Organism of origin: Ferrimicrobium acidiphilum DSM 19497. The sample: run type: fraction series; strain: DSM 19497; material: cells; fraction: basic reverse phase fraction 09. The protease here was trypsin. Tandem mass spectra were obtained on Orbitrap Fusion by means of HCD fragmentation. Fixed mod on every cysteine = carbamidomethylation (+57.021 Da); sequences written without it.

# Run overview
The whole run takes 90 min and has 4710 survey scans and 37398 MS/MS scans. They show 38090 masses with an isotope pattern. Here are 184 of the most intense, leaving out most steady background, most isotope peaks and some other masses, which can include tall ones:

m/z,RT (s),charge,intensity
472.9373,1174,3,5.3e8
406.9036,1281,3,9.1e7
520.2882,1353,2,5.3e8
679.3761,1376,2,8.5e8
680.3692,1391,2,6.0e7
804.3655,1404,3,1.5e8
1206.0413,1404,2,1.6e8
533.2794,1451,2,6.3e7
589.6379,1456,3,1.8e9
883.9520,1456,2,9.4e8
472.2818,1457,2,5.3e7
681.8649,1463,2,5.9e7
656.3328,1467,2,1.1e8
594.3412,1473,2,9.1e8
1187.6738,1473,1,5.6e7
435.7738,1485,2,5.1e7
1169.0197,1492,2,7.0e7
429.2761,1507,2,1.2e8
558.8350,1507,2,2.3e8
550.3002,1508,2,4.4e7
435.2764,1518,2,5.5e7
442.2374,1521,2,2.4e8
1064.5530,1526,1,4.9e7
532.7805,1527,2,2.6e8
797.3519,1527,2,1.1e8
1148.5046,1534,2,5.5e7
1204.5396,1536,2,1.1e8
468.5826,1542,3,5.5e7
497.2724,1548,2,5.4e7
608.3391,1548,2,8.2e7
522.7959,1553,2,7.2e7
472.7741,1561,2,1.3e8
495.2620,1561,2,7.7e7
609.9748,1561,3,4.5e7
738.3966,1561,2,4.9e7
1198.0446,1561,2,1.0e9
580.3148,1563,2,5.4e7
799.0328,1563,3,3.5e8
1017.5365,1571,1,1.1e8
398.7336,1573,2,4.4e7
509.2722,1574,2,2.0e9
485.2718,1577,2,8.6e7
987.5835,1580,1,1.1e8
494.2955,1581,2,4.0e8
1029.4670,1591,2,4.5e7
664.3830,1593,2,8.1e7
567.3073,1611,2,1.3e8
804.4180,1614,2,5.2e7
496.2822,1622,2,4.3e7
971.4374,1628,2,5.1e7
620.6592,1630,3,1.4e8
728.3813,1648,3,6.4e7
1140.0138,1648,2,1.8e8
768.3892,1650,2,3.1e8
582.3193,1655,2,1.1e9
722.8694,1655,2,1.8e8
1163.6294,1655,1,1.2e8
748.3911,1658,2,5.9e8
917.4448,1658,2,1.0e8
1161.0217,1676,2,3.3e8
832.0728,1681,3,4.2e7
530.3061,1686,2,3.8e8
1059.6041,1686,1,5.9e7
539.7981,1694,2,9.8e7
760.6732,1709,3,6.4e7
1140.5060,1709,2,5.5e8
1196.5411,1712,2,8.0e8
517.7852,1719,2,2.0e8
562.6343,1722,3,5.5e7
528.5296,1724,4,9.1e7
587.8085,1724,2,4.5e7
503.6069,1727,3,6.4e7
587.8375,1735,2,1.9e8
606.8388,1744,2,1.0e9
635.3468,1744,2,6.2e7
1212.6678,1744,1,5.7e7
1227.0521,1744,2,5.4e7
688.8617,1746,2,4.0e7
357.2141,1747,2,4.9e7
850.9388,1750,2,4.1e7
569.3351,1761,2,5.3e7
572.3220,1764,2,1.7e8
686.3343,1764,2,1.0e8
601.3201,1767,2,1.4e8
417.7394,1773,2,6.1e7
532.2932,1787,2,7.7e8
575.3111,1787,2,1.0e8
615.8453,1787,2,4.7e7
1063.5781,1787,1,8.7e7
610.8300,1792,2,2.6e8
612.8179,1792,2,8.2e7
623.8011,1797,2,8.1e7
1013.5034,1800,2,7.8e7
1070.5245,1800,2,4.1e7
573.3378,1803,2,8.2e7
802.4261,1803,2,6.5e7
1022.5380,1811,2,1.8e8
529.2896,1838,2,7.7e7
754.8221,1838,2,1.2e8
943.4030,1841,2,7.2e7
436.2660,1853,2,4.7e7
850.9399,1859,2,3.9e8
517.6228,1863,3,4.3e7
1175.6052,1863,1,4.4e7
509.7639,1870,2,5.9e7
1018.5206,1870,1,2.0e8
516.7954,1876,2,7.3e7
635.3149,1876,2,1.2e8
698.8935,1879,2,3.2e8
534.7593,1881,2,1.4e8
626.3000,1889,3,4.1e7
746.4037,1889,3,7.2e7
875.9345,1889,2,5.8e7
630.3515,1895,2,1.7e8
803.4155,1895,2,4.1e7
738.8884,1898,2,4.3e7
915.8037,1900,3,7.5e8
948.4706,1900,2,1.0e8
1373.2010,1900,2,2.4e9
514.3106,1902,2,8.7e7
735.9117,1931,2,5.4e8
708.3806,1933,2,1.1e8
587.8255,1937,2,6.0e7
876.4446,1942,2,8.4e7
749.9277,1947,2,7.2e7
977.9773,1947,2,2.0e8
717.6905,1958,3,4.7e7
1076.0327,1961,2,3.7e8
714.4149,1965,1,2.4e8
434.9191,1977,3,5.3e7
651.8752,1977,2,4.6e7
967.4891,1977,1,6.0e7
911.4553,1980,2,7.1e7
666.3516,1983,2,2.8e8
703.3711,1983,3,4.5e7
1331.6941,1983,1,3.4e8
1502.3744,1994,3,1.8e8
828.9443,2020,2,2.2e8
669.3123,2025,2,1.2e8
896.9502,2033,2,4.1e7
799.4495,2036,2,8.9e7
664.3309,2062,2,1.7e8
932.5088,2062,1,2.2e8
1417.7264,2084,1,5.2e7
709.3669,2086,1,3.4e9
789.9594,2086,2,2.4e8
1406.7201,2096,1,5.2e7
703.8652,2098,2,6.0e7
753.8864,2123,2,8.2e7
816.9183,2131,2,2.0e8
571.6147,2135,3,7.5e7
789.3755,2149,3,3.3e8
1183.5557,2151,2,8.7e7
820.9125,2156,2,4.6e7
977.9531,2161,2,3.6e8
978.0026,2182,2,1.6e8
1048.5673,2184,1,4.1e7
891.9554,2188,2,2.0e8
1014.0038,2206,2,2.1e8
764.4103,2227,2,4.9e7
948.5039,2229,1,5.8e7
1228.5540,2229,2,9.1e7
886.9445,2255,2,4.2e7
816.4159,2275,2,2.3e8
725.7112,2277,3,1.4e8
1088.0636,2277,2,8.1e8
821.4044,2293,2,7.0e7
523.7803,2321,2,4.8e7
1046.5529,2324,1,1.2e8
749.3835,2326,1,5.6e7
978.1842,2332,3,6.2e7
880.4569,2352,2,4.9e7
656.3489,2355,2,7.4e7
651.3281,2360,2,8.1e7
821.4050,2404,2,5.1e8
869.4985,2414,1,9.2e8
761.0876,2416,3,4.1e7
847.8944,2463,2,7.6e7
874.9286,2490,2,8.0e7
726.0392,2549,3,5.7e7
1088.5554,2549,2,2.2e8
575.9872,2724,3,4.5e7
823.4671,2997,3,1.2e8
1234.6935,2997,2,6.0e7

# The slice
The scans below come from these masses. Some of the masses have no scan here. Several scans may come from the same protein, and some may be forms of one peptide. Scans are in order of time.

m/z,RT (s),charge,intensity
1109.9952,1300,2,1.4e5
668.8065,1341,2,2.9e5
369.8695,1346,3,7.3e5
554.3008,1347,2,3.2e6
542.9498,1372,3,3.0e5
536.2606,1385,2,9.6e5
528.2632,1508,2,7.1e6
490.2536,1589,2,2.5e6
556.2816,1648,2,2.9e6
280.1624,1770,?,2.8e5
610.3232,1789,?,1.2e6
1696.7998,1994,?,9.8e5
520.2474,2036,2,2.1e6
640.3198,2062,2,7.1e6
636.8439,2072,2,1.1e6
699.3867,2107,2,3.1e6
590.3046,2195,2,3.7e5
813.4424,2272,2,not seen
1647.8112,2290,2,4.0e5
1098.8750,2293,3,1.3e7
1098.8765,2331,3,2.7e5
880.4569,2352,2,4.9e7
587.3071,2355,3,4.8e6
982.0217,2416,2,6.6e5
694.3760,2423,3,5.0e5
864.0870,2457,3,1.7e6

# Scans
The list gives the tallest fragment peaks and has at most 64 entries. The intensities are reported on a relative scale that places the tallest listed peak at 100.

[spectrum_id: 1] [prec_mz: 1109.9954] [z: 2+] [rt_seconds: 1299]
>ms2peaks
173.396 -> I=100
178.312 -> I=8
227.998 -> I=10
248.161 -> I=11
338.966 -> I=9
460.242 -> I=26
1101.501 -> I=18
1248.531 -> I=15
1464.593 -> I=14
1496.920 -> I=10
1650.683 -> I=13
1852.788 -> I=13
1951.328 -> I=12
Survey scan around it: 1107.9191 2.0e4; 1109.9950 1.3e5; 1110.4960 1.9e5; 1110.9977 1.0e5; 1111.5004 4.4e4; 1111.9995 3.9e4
Marked peaks:
248.161: y2 +TK
460.242: y4 +PD
1248.531: y12
1464.593: y14 +SE
1650.683: y16 +GE
1852.788: y18 +TT
1101.501: precursor-NH3++
Candidate: VPVATTGESESAEDGEAQ[+0.9840]PDTK
Probability: 0.80
From: Trigger factor (tig, A0A0D8FY46), if the peptide is right

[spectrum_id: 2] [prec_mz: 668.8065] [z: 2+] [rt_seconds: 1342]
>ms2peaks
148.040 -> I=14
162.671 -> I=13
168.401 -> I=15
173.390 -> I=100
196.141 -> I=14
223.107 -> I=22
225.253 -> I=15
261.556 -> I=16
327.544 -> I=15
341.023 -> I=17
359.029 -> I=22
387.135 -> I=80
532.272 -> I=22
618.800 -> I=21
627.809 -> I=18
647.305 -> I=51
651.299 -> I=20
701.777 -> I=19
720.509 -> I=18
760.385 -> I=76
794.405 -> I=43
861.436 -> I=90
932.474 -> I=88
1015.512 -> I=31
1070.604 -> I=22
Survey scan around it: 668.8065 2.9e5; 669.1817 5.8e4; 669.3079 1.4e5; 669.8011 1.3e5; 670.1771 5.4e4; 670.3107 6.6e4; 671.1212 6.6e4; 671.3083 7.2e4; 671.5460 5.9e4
Marked peaks:
532.272: y4
647.305: y5 +N[+0.9840]
760.385: y6 +L
861.436: y7 +T
932.474: y8 +A
1015.512: y9-CH4SO
387.135: b3-H2O
Candidate: EQM[+15.9949]ATLN[+0.9840]EVER
Probability: 0.98
From: Trigger factor (tig, A0A0D8FY46)

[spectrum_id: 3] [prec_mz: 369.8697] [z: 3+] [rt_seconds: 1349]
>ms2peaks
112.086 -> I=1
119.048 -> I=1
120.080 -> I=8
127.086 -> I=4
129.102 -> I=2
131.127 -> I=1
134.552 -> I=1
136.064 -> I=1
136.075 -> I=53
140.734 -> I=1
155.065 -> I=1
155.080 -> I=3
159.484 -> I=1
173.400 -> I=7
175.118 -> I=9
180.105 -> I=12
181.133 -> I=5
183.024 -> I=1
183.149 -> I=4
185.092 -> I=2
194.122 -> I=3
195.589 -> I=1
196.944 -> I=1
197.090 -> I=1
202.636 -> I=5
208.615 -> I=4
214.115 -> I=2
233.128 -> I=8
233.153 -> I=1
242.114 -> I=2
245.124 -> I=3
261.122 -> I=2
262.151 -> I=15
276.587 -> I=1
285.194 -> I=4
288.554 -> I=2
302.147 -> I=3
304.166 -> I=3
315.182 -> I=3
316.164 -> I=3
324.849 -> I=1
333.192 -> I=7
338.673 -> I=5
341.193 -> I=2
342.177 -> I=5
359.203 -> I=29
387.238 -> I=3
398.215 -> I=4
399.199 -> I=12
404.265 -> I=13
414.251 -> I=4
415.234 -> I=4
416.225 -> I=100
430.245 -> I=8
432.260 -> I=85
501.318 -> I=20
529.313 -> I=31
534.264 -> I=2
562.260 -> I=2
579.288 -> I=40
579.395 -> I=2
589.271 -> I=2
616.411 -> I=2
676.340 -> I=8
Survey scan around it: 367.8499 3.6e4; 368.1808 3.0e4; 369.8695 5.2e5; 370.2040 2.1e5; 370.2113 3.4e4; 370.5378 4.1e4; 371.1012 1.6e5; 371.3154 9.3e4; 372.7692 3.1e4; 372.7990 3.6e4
Marked peaks:
175.118: y1 +R
262.151: y2 +S
359.203: y3 +P
180.105: y3++
416.225: y4 +G
208.615: y4++
579.288: y5 +Y
676.340: y6 +P
338.673: y6++
333.192: b3 +KGF
432.260: b4 +V
529.313: b5 +P
245.124: y2-NH3
341.193: y3-H2O
342.177: y3-NH3
398.215: y4-H2O
399.199: y4-NH3
562.260: y5-NH3
315.182: b3-H2O
316.164: b3-NH3
414.251: b4-H2O
415.234: b4-NH3
404.265: a4
501.318: a5
127.086: internal GP-CO
155.080: internal GP
185.092: internal PS
233.128: internal PY-CO
242.114: internal GPS
261.122: internal PY
304.166: internal GFV
112.086: immonium R-NH3
120.080: immonium F
136.075: immonium Y
Candidate: KGFVPYGPSR
Probability: 0.99
From: Gluconate 5-dehydrogenase (gno, A0A0D8FTQ0)

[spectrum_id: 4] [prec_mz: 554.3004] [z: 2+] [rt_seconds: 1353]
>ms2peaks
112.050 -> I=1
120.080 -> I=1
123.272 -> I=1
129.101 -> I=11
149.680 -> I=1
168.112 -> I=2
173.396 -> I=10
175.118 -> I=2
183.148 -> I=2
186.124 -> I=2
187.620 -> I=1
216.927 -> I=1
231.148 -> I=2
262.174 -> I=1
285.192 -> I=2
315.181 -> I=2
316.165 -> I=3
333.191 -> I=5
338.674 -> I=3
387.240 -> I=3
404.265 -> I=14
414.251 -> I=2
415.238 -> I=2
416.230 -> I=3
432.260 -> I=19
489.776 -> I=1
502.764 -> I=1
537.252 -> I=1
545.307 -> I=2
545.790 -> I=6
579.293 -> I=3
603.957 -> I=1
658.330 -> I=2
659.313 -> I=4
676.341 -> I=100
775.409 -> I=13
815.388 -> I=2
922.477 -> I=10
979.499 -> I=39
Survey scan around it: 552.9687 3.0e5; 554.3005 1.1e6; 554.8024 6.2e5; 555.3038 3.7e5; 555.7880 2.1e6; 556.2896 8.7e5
The same neutral mass as scan 3, at another charge and at about the same time. The peaks in common include that scan's b3, b4, y1, y5, y6 and y6++.
Marked peaks:
175.118: y1 +R
579.293: y5
676.341: y6 +P
338.674: y6++
775.409: y7 +V
922.477: y8 +F
979.499: y9 +G
186.124: b2 +KG
333.191: b3 +F
432.260: b4 +V
658.330: y6-H2O
659.313: y6-NH3
168.112: b2-H2O
315.181: b3-H2O
316.165: b3-NH3
414.251: b4-H2O
415.238: b4-NH3
404.265: a4
545.790: precursor-NH3++
120.080: immonium F
Candidate: KGFVPYGPSR
Probability: 0.99
From: Gluconate 5-dehydrogenase (gno, A0A0D8FTQ0)

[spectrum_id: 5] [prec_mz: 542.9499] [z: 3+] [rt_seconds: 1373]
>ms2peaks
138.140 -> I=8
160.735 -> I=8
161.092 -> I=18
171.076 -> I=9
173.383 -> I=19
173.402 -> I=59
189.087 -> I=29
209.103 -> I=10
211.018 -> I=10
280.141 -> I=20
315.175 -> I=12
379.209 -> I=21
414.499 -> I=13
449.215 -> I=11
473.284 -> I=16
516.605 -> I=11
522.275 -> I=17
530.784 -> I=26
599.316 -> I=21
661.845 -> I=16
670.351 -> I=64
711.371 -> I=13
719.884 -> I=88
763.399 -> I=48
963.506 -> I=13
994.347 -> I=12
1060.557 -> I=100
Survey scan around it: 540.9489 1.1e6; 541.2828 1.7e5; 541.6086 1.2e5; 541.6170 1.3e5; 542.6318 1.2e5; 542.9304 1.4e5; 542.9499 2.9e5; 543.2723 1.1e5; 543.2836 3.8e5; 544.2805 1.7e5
Marked peaks:
473.284: y4
963.506: y9
1060.557: y10 +P
530.784: y10++
599.316: y11++ +H
670.351: y13++ +AA
719.884: y14++ +V
763.399: y15++ +S
189.087: b2 +TS
711.371: y14-NH3++
171.076: b2-H2O
161.092: a2
209.103: internal AH
280.141: internal AAH
379.209: internal VAAH
Candidate: TSVAAHPGFANTGLQR
Probability: 0.90
From: 3-oxoacyl-[acyl-carrier-protein] reductase FabG (fabG5, A0A0D8FTR4)

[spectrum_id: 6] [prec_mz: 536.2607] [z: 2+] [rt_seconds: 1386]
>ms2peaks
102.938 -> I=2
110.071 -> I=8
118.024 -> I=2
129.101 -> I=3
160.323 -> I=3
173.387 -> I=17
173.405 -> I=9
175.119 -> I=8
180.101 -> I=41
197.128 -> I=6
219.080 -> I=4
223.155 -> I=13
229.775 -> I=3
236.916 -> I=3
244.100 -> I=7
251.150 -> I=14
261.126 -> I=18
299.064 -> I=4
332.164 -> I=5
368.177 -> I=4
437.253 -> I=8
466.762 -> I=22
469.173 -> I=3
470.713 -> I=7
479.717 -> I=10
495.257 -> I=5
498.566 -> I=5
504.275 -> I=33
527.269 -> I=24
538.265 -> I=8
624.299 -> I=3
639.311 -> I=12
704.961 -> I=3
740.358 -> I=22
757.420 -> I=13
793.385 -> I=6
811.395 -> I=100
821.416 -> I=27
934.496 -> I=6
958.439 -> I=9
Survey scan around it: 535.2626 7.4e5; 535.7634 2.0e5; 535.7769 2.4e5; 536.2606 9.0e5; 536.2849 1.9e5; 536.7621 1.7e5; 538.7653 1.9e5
Marked peaks:
175.119: y1 +R
538.265: y4 +TFD
639.311: y5 +T
740.358: y6 +T
811.395: y7 +A
958.439: y8 +M[+15.9949]
479.717: y8++
261.126: b2 +LM[+15.9949]
332.164: b3 +A
793.385: y7-H2O
470.713: y8-H2O++
197.128: b2-CH4SO
219.080: internal M[+15.9949]A
Candidate: LM[+15.9949]ATTTFDR
Probability: 0.99
From: HTH-type transcriptional regulator BetI (betI2, A0A0D8FQ59)

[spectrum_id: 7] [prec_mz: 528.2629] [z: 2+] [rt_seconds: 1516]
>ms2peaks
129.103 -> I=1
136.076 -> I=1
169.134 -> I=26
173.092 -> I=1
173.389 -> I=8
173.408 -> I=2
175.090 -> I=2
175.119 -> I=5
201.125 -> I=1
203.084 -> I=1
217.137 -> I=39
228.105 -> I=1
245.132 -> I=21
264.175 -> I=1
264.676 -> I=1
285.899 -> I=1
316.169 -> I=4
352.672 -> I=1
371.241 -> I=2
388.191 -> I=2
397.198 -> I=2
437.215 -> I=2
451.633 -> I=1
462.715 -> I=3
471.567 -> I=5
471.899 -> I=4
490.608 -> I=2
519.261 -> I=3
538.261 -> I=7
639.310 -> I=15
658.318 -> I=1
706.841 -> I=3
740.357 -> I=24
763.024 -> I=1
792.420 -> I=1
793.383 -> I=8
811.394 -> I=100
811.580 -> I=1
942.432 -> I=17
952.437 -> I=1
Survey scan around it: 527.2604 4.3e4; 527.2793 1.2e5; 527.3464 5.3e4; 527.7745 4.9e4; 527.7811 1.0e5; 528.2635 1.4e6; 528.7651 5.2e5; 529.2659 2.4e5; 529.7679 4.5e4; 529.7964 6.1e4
Compared with scan 6, this peptide measures about 16.00 Da lighter. The peaks in common include that scan's y1, y4, y5, y6 and y7. Moved by the same mass: scan 6's b2 to 245.132, b3 to 316.169, y8 to 942.432.
Marked peaks:
175.119: y1 +R
437.215: y3 +FD
538.261: y4 +T
639.310: y5 +T
740.357: y6 +T
811.394: y7 +A
942.432: y8 +M
245.132: b2 +LM
316.169: b3 +A
793.383: y7-H2O
397.198: y7-H2O++
462.715: y8-H2O++
217.137: a2
519.261: precursor-H2O++
173.092: internal AT
175.090: internal MA-CO
203.084: internal MA
Candidate: LMATTTFDR
Probability: 0.99
From: HTH-type transcriptional regulator BetI (betI2, A0A0D8FQ59)

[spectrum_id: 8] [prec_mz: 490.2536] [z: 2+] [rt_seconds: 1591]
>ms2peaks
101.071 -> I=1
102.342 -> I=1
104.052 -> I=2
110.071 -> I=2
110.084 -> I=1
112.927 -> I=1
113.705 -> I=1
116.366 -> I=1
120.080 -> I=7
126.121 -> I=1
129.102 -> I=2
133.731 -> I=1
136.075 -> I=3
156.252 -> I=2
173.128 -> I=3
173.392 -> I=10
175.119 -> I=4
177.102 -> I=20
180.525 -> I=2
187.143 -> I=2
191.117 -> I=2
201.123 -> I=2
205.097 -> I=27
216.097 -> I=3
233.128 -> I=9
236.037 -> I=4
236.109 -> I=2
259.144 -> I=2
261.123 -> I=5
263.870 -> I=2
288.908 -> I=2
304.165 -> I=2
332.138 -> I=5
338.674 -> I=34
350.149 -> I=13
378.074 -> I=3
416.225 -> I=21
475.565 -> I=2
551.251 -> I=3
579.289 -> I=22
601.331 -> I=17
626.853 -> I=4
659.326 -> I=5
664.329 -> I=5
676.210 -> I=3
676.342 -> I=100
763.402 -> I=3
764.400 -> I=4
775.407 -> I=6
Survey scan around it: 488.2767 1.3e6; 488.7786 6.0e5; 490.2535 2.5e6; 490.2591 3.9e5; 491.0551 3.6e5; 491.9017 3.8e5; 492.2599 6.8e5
Against scan 4, this peptide measures about 128.09 Da lighter. The peaks in common include scan 4's y1, y5, y6, y6++ and y7. Moved by the same mass: scan 4's b3 to 205.097 (b2 here), b4 to 304.165 (b3 here).
Marked peaks:
175.119: y1 +R
416.225: y4 +GPS
579.289: y5 +Y
676.342: y6 +P
338.674: y6++
775.407: y7 +V
205.097: b2 +GF
304.165: b3 +V
177.102: a2
233.128: internal PY-CO
261.123: internal PY
120.080: immonium F
136.075: immonium Y
Candidate: GFVPYGPSR
Probability: 0.99
From: Gluconate 5-dehydrogenase (gno, A0A0D8FTQ0)

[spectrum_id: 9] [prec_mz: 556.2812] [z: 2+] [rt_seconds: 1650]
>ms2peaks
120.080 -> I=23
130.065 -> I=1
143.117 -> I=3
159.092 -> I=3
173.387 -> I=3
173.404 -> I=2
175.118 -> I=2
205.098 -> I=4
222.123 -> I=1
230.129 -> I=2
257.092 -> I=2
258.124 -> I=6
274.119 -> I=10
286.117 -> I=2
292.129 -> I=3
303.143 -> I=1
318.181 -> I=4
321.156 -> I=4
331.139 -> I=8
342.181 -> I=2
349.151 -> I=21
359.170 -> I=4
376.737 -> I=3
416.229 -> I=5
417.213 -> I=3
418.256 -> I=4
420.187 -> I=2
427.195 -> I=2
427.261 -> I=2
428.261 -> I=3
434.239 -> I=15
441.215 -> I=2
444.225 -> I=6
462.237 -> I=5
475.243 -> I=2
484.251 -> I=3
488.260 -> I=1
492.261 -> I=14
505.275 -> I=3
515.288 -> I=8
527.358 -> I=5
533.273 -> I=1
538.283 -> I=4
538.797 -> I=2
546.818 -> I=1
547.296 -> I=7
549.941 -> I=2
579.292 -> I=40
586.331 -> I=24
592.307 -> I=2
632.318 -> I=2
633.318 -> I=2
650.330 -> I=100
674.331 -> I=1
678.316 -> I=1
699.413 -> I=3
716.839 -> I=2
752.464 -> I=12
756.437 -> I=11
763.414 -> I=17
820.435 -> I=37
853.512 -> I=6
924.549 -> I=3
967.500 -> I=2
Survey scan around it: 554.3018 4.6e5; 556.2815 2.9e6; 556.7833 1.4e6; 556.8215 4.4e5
Marked peaks:
175.118: y1 +R
492.261: y4 +GM[+15.9949]L
579.292: y5 +S
650.330: y6 +A
763.414: y7 +I
820.435: y8 +G
967.500: y9 +F
484.251: y9++
292.129: b3 +GSF
349.151: b4 +G
462.237: b5 +I
533.273: b6 +A
428.261: y4-CH4SO
586.331: y6-CH4SO
632.318: y6-H2O
699.413: y7-CH4SO
756.437: y8-CH4SO
274.119: b3-H2O
331.139: b4-H2O
444.225: b5-H2O
321.156: a4
434.239: a5
505.275: a6
205.098: internal FG
318.181: internal FGI
120.080: immonium F
Candidate: GSFGIASGM[+15.9949]LR
Probability: 0.99
From: Antiseptic resistance protein (qacA1, A0A0D8FS87)

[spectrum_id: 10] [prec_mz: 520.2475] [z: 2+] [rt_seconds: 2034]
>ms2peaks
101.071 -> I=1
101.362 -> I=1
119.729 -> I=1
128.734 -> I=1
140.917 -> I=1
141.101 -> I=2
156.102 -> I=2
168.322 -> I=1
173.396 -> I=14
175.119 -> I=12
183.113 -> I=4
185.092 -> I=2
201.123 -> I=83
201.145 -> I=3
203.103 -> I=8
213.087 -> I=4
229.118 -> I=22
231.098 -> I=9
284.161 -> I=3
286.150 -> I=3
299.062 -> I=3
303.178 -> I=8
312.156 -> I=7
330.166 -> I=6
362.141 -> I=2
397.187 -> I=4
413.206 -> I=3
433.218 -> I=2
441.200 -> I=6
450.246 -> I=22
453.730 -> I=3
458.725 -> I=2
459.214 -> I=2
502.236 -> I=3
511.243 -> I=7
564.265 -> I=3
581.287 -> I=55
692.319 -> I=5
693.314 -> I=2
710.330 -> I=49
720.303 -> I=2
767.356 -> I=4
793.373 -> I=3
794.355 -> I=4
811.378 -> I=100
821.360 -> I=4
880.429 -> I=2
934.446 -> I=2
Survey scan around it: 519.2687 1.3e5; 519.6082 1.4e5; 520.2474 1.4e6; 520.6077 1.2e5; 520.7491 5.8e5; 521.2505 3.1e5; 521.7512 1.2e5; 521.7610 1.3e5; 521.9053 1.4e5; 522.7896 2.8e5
Marked peaks:
175.119: y1 +R
303.178: y2 +Q
450.246: y3 +F
581.287: y4 +M
710.330: y5 +E
811.378: y6 +T
229.118: b2 +DL
330.166: b3 +T
459.214: b4 +E
286.150: y2-NH3
433.218: y3-NH3
564.265: y4-NH3
692.319: y5-H2O
793.373: y6-H2O
794.355: y6-NH3
397.187: y6-H2O++
453.730: y7-H2O++
312.156: b3-H2O
441.200: b4-H2O
201.123: a2
511.243: precursor-H2O++
203.103: internal TE-CO
213.087: internal TE-H2O
231.098: internal TE
362.141: internal TEM
101.071: immonium Q
Candidate: DLTEMFQR
Probability: 0.99
From: Peptide chain release factor 1 (prfA, A0A0D8FWB2)

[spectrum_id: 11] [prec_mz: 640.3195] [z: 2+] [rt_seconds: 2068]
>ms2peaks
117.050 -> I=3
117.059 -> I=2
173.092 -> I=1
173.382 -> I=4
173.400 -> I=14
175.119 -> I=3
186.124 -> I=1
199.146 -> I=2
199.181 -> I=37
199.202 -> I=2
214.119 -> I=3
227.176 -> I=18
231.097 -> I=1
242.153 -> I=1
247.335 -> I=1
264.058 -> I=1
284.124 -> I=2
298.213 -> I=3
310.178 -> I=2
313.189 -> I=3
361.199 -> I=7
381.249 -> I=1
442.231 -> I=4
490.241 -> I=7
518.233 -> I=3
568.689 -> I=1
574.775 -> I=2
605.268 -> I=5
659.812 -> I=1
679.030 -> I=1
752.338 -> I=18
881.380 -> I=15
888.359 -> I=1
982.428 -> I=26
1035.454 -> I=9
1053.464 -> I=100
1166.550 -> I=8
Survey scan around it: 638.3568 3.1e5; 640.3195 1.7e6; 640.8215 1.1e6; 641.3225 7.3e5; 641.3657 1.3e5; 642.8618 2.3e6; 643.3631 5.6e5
Marked peaks:
175.119: y1 +R
361.199: y2 +W
490.241: y3 +E
605.268: y4 +D
752.338: y5 +F
881.380: y6 +E
982.428: y7 +T
1053.464: y8 +A
1166.550: y9 +I
227.176: b2 +II
298.213: b3 +A
1035.454: y8-H2O
518.233: y8-H2O++
574.775: y9-H2O++
381.249: b4-H2O
199.181: a2
173.092: internal AT
231.097: internal TE
Candidate: IIATEFDEWR
Probability: 0.99
From: Gluconate 5-dehydrogenase (gno, A0A0D8FTQ0)

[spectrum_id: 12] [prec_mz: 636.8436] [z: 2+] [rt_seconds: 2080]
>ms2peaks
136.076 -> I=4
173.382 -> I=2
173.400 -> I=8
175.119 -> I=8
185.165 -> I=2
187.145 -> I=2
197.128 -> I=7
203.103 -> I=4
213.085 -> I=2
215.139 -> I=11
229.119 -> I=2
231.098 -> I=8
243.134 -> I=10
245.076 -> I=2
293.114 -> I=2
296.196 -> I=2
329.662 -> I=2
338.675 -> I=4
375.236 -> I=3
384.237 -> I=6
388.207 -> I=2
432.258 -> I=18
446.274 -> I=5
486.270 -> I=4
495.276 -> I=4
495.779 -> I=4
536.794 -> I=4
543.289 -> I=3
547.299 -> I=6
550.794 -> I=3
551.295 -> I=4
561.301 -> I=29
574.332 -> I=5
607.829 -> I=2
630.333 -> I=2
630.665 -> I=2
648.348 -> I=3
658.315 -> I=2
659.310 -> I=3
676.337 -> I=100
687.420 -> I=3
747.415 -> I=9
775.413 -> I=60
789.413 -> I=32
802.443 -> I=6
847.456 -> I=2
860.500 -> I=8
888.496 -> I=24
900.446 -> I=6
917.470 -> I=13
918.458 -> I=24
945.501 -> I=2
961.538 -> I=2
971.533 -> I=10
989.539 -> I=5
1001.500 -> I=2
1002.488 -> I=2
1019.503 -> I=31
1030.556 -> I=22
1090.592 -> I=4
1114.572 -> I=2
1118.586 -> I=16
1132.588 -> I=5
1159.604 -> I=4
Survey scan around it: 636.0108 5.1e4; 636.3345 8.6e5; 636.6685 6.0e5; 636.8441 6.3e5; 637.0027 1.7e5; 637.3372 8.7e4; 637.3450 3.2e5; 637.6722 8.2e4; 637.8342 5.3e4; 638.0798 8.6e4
Marked peaks:
175.119: y1 +R
446.274: y4 +GLT
574.332: y5 +Q
687.420: y6 +L
802.443: y7 +D
917.470: y8 +D
1030.556: y9 +L
1159.604: y10 +E
243.134: b2 +IE
900.446: y8-NH3
215.139: a2
Candidate: IELDDLQGLTR
Probability: 0.99
From: 3-oxoacyl-[acyl-carrier-protein] reductase FabG (fabG5, A0A0D8FTR4)

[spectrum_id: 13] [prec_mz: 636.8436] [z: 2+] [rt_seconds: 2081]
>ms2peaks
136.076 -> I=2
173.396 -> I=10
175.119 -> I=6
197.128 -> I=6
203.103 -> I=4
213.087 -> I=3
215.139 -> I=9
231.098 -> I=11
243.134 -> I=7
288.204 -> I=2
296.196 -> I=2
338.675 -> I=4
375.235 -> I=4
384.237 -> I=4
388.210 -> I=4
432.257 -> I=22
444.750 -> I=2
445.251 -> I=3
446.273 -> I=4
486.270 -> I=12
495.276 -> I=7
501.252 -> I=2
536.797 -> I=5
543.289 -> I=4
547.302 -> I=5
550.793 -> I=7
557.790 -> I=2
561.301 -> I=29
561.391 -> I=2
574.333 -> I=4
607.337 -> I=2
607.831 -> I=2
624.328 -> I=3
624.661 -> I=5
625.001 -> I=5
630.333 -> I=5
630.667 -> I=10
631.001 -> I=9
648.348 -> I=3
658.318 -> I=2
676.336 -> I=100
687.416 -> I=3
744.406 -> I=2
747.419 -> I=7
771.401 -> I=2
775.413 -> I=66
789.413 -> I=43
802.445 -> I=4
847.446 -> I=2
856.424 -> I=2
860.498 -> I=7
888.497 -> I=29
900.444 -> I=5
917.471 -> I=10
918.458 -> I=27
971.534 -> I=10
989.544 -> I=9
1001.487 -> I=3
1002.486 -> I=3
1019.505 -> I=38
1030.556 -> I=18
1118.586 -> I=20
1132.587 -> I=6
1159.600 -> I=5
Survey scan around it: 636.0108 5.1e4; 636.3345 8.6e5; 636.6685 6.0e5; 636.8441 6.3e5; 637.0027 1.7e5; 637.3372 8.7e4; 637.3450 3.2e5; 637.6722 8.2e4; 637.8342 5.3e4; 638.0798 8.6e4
The same precursor as scan 12 and at about the same time. Recurring here: that scan's y1, y4, y5, y6, y7, y8, y9 and y10.
Marked peaks:
175.119: y1 +R
446.273: y4 +GLT
574.333: y5 +Q
687.416: y6 +L
802.445: y7 +D
917.471: y8 +D
1030.556: y9 +L
1159.600: y10 +E
243.134: b2 +IE
900.444: y8-NH3
215.139: a2
Candidate: IELDDLQGLTR
Probability: 0.90
From: 3-oxoacyl-[acyl-carrier-protein] reductase FabG (fabG5, A0A0D8FTR4)

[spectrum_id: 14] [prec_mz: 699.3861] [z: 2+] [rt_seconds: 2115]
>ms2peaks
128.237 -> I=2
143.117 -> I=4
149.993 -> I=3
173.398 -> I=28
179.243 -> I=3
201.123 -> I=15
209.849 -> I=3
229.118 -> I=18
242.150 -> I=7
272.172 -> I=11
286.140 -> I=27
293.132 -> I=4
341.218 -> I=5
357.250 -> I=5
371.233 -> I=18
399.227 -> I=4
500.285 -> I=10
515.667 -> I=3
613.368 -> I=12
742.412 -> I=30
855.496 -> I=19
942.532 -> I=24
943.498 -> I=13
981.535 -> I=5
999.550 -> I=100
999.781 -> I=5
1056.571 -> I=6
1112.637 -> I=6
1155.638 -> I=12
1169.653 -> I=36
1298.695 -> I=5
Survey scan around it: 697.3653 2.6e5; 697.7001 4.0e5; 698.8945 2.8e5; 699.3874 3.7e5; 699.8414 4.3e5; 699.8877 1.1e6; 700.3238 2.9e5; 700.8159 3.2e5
Marked peaks:
272.172: y2 +PR
500.285: y4 +EV
613.368: y5 +I
742.412: y6 +E
855.496: y7 +I
942.532: y8 +S
999.550: y9 +G
1112.637: y10 +I
1169.653: y11 +G
1298.695: y12 +E
229.118: b2 +VE
286.140: b3 +G
399.227: b4 +I
981.535: y9-H2O
201.123: a2
Candidate: VEGIGSIEIEVPR
Probability: 0.99
From: Trigger factor (tig, A0A0D8FY46)

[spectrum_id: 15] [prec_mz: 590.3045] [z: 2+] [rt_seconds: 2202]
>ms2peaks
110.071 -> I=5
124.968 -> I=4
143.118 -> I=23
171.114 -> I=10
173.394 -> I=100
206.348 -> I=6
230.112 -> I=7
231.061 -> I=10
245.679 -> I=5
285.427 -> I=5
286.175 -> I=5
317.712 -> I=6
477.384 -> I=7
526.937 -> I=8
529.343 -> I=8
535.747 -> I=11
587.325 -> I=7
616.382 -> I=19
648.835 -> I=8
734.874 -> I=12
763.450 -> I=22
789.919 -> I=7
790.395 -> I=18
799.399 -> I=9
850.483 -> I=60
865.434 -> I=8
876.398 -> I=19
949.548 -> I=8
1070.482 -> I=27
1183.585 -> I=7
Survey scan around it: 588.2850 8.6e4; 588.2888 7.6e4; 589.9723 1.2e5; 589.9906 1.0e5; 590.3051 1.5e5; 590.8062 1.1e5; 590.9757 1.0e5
Marked peaks:
529.343: y4
616.382: y5 +S
763.450: y6 +F
850.483: y7 +S
949.548: y8 +V
231.061: b2 +DD
Candidate: DDVSFSQLLR
Probability: 0.99
From: 50S ribosomal protein L29 (FEAC_23590, A0A0D8FRI3)

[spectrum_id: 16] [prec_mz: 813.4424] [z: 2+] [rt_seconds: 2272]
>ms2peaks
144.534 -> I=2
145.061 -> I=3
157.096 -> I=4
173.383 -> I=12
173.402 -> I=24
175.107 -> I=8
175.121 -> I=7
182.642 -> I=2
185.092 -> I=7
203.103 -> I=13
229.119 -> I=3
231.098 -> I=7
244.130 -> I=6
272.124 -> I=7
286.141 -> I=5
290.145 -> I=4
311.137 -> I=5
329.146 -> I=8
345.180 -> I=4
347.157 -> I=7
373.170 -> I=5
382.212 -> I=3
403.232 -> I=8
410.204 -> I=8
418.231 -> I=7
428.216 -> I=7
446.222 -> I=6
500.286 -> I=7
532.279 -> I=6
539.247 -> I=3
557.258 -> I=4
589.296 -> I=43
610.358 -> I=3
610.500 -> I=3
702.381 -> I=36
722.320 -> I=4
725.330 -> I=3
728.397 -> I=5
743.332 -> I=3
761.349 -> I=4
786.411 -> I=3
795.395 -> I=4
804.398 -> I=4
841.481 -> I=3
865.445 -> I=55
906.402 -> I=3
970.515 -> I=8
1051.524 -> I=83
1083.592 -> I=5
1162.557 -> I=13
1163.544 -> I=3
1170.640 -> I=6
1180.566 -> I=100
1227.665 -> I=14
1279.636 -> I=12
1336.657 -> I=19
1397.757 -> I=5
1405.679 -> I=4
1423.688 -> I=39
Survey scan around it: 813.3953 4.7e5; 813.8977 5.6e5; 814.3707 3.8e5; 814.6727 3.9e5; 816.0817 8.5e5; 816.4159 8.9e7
Compared with scan 14, this peptide measures about 228.11 Da heavier. Shared peaks include scan 14's b2 and b3. Moved by the same mass: scan 14's y2 to 500.286 (y4 here), y4 to 728.397 (y6 here), y5 to 841.481 (y7 here), y6 to 970.515 (y8 here), y8 to 1170.640 (y10 here).
Marked peaks:
403.232: y3 +RVE
500.286: y4 +P
728.397: y6 +EV
841.481: y7 +I
970.515: y8 +E
1170.640: y10 +SI
1227.665: y11 +G
1397.757: y13 +GI
229.119: b2 +VE
286.141: b3 +G
Candidate: VEGIGSIEIEVPRVE
Probability: 0.90
From: Trigger factor (tig, A0A0D8FY46)

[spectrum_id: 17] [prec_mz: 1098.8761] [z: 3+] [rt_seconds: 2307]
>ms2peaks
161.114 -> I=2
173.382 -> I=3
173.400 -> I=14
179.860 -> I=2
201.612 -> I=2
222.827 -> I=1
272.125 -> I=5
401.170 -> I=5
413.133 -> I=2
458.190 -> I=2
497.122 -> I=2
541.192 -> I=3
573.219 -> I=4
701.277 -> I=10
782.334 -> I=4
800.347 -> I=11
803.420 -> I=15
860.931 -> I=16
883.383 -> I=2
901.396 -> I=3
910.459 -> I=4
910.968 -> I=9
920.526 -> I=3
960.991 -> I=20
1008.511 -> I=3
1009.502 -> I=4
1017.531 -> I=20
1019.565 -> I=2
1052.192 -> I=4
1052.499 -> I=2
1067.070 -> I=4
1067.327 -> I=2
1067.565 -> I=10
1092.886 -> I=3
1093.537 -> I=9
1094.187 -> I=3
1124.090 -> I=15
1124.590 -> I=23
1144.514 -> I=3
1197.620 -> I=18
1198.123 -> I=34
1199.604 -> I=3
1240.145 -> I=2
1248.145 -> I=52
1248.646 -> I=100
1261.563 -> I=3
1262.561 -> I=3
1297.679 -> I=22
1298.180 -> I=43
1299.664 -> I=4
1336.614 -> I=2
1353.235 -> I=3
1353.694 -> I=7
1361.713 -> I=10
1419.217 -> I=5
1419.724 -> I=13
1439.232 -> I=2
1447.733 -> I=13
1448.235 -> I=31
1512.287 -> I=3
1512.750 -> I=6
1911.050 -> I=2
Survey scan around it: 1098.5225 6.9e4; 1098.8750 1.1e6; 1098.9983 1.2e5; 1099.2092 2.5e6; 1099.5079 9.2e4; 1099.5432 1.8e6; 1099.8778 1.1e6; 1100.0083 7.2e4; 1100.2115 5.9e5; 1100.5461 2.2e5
Marked peaks:
920.526: y8
803.420: y14++
860.931: y15++ +D
910.459: y16++ +V
960.991: y17++ +T
1017.531: y18++ +I
1067.070: y19++ +V
1124.090: y20++ +N
1197.620: y21++ +F
1248.145: y22++ +T
1297.679: y23++ +V
1361.713: y24++ +Q
1419.217: y25++ +D
1447.733: y26++ +G
1008.511: y27+++ +E
272.125: b3 +AAE
401.170: b4 +E
458.190: b5 +G
573.219: b6 +D
701.277: b7 +Q
800.347: b8 +V
901.396: b9 +T
1261.563: b12 +FNV
1439.232: y26-NH3++
782.334: b8-H2O
883.383: b9-H2O
1092.886: precursor-H2O+++
910.968: y16++ isotope
1124.590: y20++ isotope
1198.123: y21++ isotope
1248.646: y22++ isotope
1262.561: b12 isotope
1298.180: y23++ isotope
1419.724: y25++ isotope
1448.235: y26++ isotope
Candidate: AAEEGDQVTFNVITVDGEREDVVTPYLTAR
Probability: 0.99
From: Trigger factor (tig, A0A0D8FY46)

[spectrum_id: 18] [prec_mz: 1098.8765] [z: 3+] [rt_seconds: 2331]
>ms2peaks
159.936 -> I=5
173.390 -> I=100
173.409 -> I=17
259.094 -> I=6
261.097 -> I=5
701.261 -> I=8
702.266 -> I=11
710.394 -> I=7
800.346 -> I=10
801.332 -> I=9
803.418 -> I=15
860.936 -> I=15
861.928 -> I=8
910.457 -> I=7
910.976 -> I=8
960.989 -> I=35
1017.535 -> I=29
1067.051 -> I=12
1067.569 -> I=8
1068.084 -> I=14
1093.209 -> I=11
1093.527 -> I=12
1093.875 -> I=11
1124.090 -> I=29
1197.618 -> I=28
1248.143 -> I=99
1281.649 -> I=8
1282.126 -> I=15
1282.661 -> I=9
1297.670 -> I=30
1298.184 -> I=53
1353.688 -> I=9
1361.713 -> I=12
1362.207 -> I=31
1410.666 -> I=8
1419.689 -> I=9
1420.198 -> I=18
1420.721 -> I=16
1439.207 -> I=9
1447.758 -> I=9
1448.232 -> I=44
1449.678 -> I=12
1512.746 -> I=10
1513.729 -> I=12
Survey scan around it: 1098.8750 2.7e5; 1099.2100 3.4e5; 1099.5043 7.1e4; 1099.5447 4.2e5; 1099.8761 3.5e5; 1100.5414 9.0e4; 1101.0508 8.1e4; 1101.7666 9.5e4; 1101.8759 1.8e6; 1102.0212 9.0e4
The same precursor as scan 17 and at about the same time. The peaks in common include scan 17's y18++, y19++, y20++, y21++, y22++, y23++, y24++ and y26++.
Marked peaks:
710.394: y12++
803.418: y14++ +GE
860.936: y15++ +D
910.457: y16++ +V
960.989: y17++ +T
1017.535: y18++ +I
1067.051: y19++ +V
1124.090: y20++ +N
1197.618: y21++ +F
1248.143: y22++ +T
1297.670: y23++ +V
1361.713: y24++ +Q
1447.758: y26++ +GD
701.261: b7
800.346: b8 +V
1439.207: y26-NH3++
1093.209: precursor-NH3+++
259.094: internal EE
1362.207: y24++ isotope
Candidate: AAEEGDQVTFNVITVDGEREDVVTPYLTAR
Probability: 0.90
From: Trigger factor (tig, A0A0D8FY46)

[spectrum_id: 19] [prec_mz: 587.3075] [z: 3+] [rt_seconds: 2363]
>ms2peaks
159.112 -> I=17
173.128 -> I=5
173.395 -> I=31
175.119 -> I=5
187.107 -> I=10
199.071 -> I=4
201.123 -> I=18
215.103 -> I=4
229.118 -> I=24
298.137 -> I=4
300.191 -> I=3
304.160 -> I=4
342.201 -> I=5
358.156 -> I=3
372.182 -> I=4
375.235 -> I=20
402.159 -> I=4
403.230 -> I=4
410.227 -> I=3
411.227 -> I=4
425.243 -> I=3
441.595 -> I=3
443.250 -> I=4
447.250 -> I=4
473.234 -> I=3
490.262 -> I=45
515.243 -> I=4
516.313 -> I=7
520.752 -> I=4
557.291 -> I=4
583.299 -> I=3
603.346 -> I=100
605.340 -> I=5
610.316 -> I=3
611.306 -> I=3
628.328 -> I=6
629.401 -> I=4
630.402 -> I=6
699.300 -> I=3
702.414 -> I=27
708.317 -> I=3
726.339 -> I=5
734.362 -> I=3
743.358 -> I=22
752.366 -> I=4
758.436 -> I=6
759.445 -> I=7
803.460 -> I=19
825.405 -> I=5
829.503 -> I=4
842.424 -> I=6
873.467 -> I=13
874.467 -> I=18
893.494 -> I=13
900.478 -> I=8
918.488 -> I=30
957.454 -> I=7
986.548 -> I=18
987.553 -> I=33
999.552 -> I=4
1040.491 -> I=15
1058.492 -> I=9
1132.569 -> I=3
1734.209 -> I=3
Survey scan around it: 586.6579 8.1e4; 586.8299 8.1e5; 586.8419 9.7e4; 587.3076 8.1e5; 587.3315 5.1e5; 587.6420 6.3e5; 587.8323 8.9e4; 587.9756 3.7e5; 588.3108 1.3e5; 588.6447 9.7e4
Marked peaks:
175.119: y1 +R
375.235: y3 +SI
490.262: y4 +D
603.346: y5 +I
702.414: y6 +V
803.460: y7 +T
918.488: y8 +D
229.118: b2 +VE
342.201: b3 +L
443.250: b4 +T
557.291: b5 +N
628.328: b6 +A
743.358: b7 +D
842.424: b8 +V
957.454: b9 +D
1058.492: b10 +T
473.234: y4-NH3
900.478: y8-H2O
999.552: y9-H2O
425.243: b4-H2O
610.316: b6-H2O
611.306: b6-NH3
825.405: b8-NH3
1040.491: b10-H2O
201.123: a2
215.103: internal DV
402.159: internal TNAD
Candidate: VELTNADVDTVIDSIR
Probability: 0.99
From: Trigger factor (tig, A0A0D8FY46)
Looks chimeric with: SVLDELLVER (2+), giving b2 187.107, b3 300.191, y2 304.160, y3 403.230, y4 516.313, y5 629.401, y6 758.436, y7 873.467, y8 986.548

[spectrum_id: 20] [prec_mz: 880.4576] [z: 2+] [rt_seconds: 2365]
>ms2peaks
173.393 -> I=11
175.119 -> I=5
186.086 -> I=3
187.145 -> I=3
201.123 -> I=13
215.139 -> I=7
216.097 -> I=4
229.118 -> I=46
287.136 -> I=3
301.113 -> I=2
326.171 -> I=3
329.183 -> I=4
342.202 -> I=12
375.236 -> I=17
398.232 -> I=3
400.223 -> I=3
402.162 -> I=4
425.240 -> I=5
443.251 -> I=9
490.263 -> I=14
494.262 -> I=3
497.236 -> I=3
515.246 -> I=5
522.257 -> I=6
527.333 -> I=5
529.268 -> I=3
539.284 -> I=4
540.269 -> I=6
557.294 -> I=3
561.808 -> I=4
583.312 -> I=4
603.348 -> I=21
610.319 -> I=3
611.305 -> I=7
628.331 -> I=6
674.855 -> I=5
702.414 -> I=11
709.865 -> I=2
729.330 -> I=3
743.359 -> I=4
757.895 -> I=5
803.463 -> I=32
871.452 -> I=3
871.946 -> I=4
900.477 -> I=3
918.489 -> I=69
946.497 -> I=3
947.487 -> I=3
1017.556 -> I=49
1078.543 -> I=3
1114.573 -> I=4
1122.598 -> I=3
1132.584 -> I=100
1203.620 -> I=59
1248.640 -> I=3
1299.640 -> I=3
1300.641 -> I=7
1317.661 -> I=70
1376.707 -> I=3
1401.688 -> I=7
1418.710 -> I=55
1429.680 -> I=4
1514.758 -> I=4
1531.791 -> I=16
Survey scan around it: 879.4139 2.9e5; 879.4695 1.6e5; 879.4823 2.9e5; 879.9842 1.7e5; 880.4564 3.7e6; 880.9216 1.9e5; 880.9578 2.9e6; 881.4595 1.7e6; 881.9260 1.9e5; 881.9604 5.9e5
The same neutral mass as scan 19, at another charge and at about the same time. Recurring here: that scan's b7, y1, y3, y4, y5, y6, y7 and y8.
Marked peaks:
175.119: y1 +R
375.236: y3 +SI
490.263: y4 +D
603.348: y5 +I
702.414: y6 +V
803.463: y7 +T
918.489: y8 +D
1017.556: y9 +V
1132.584: y10 +D
1203.620: y11 +A
1317.661: y12 +N
1418.710: y13 +T
709.865: y13++
1531.791: y14 +L
229.118: b2 +VE
342.202: b3 +L
443.251: b4 +T
557.294: b5 +N
628.331: b6 +A
743.359: b7 +D
900.477: y8-H2O
1114.573: y10-H2O
1300.641: y12-NH3
1401.688: y13-NH3
1514.758: y14-NH3
757.895: y14-NH3++
425.240: b4-H2O
539.284: b5-H2O
540.269: b5-NH3
610.319: b6-H2O
611.305: b6-NH3
201.123: a2
871.452: precursor-H2O++
871.946: precursor-NH3++
186.086: internal NA
187.145: internal LT-CO
215.139: internal LT
216.097: internal TN
287.136: internal TNA
301.113: internal NAD
329.183: internal LTN
402.162: internal TNAD
Candidate: VELTNADVDTVIDSIR
Probability: 0.99
From: Trigger factor (tig, A0A0D8FY46)

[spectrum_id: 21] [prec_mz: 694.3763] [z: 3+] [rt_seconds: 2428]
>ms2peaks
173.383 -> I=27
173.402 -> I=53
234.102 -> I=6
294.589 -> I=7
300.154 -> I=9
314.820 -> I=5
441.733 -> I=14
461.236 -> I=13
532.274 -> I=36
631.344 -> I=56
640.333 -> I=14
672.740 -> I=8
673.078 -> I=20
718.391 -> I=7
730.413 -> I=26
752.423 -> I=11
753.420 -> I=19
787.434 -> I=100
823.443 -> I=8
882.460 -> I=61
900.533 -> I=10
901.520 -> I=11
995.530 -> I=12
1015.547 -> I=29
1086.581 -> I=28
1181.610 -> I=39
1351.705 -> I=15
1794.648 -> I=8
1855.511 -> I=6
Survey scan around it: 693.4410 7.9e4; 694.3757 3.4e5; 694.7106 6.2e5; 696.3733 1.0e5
Marked peaks:
461.236: y4
532.274: y5 +A
631.344: y6 +V
730.413: y7 +V
787.434: y8 +G
1015.547: y10 +DL
1086.581: y11 +A
640.333: b6
753.420: b7 +L
882.460: b8 +Q[+0.9840]
441.733: b8++
1181.610: b11 +IAD
1351.705: b13 +LG
Candidate: DKDAPILQ[+0.9840]IADLGVVADAQK
Probability: 0.99
From: Electron transfer flavoprotein subunit alpha (etfA, A0A0D8FSW0)

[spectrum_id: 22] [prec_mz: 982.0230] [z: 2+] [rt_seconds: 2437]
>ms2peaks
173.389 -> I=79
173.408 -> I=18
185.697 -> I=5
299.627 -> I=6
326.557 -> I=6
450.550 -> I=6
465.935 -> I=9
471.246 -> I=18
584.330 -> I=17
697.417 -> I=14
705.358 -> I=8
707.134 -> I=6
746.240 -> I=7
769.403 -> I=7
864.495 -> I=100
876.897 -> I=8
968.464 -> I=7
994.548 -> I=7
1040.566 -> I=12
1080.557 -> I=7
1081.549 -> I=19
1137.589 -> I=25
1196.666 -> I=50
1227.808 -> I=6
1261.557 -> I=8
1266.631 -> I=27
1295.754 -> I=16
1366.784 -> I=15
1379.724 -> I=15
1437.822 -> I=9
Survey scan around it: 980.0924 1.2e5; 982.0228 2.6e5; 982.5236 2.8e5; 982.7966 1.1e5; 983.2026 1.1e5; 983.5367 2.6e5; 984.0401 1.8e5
Marked peaks:
864.495: y8
1080.557: y10 +SE
1137.589: y11 +G
1266.631: y12 +E
1379.724: y13 +I
471.246: b4
584.330: b5 +L
697.417: b6 +I
1081.549: b10-H2O
Candidate: ELIDLIEGSEPPPPLSTR
Probability: 0.90
From: Uridine kinase (udk, A0A0D8FWK5)

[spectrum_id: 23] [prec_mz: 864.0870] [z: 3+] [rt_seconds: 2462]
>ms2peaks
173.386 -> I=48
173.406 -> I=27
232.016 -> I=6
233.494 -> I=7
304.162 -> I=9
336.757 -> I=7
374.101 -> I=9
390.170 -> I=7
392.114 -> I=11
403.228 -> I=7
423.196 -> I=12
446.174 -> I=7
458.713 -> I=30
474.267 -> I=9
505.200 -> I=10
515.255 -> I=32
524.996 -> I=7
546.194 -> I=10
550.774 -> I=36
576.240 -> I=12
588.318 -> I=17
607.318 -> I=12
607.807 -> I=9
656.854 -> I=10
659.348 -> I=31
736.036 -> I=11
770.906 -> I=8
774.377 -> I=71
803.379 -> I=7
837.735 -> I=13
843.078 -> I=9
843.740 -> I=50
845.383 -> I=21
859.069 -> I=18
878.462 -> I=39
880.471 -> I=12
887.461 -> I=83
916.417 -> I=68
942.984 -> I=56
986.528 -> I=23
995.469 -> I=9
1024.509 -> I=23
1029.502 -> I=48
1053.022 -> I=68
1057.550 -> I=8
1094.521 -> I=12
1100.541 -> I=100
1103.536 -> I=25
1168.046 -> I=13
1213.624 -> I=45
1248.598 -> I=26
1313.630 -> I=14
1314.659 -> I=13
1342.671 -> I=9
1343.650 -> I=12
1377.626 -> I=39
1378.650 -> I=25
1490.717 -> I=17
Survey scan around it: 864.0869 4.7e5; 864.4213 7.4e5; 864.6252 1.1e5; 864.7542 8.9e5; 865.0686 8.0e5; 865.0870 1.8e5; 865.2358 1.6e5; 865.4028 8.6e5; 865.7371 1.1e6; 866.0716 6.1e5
Marked peaks:
304.162: y2 +ER
403.228: y3 +V
474.267: y4 +A
588.318: y5 +N
659.348: y6 +A
774.377: y7 +D
887.461: y8 +L
986.528: y9 +V
1248.598: y11 +M[+15.9949]D
1377.626: y12 +E
1490.717: y13 +I
845.383: b8
423.196: b8++
916.417: b9 +A
458.713: b9++
1029.502: b10 +L
515.255: b10++
1100.541: b11 +A
550.774: b11++
1213.624: b12 +I
607.318: b12++
1342.671: b13 +E
1094.521: b21++
1313.630: y12-CH4SO
374.101: internal EM[+15.9949]D-H2O
390.170: internal IEM[+15.9949]
392.114: internal EM[+15.9949]D
505.200: internal IEM[+15.9949]D
Candidate: HFTSSGLDALAIEM[+15.9949]DVLDANAVER
Probability: 0.99
From: Gluconate 5-dehydrogenase (gno, A0A0D8FTQ0)

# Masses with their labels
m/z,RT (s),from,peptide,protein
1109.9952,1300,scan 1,VPVATTGESESAEDGEAQ[+0.9840]PDTK (uncertain),"tig, if the peptide is right"
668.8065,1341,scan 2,EQM[+15.9949]ATLN[+0.9840]EVER,tig
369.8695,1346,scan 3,KGFVPYGPSR,gno
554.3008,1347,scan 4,KGFVPYGPSR,gno
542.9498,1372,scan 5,TSVAAHPGFANTGLQR,fabG5
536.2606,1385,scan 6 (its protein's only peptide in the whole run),LM[+15.9949]ATTTFDR,betI2 (rests on one peptide)
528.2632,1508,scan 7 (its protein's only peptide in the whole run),LMATTTFDR,betI2 (rests on one peptide)
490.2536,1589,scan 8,GFVPYGPSR,gno
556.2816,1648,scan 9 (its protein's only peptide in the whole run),GSFGIASGM[+15.9949]LR,qacA1 (rests on one peptide)
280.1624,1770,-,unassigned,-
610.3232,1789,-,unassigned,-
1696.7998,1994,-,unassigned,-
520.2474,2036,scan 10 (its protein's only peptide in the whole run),DLTEMFQR,prfA (rests on one peptide)
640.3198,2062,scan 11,IIATEFDEWR,gno
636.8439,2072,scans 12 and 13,IELDDLQGLTR,fabG5
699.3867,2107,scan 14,VEGIGSIEIEVPR,tig
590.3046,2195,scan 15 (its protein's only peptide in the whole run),DDVSFSQLLR,50S ribosomal protein L29 (A0A0D8FRI3) (rests on one peptide)
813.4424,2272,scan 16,VEGIGSIEIEVPRVE,tig
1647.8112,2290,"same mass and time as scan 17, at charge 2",AAEEGDQVTFNVITVDGEREDVVTPYLTAR,tig
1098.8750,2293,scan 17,AAEEGDQVTFNVITVDGEREDVVTPYLTAR,tig
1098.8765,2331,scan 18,AAEEGDQVTFNVITVDGEREDVVTPYLTAR,tig
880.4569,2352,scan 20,VELTNADVDTVIDSIR,tig
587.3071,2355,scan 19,VELTNADVDTVIDSIR,tig
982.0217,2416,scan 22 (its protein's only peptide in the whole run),ELIDLIEGSEPPPPLSTR,udk (rests on one peptide)
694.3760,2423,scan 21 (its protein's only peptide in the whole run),DKDAPILQ[+0.9840]IADLGVVADAQK,etfA (rests on one peptide)
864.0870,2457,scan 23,HFTSSGLDALAIEM[+15.9949]DVLDANAVER,gno

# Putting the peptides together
- Scans 2, 14, 16, 17, 18, 19 and 20: 5 peptides of Trigger factor (tig, A0A0D8FY46). These scans cover residues 119-188 of its 460 residues. Scan 1 may belong here too.
- Scans 3, 4, 8, 11 and 23: 4 peptides of Gluconate 5-dehydrogenase (gno, A0A0D8FTQ0). These scans cover residues 40-63, 151-160 and 233-242 of its 254 residues.
- Scans 5, 12 and 13: 2 peptides of 3-oxoacyl-[acyl-carrier-protein] reductase FabG (fabG5, A0A0D8FTR4). These scans cover residues 152-162 and 195-210 of its 303 residues.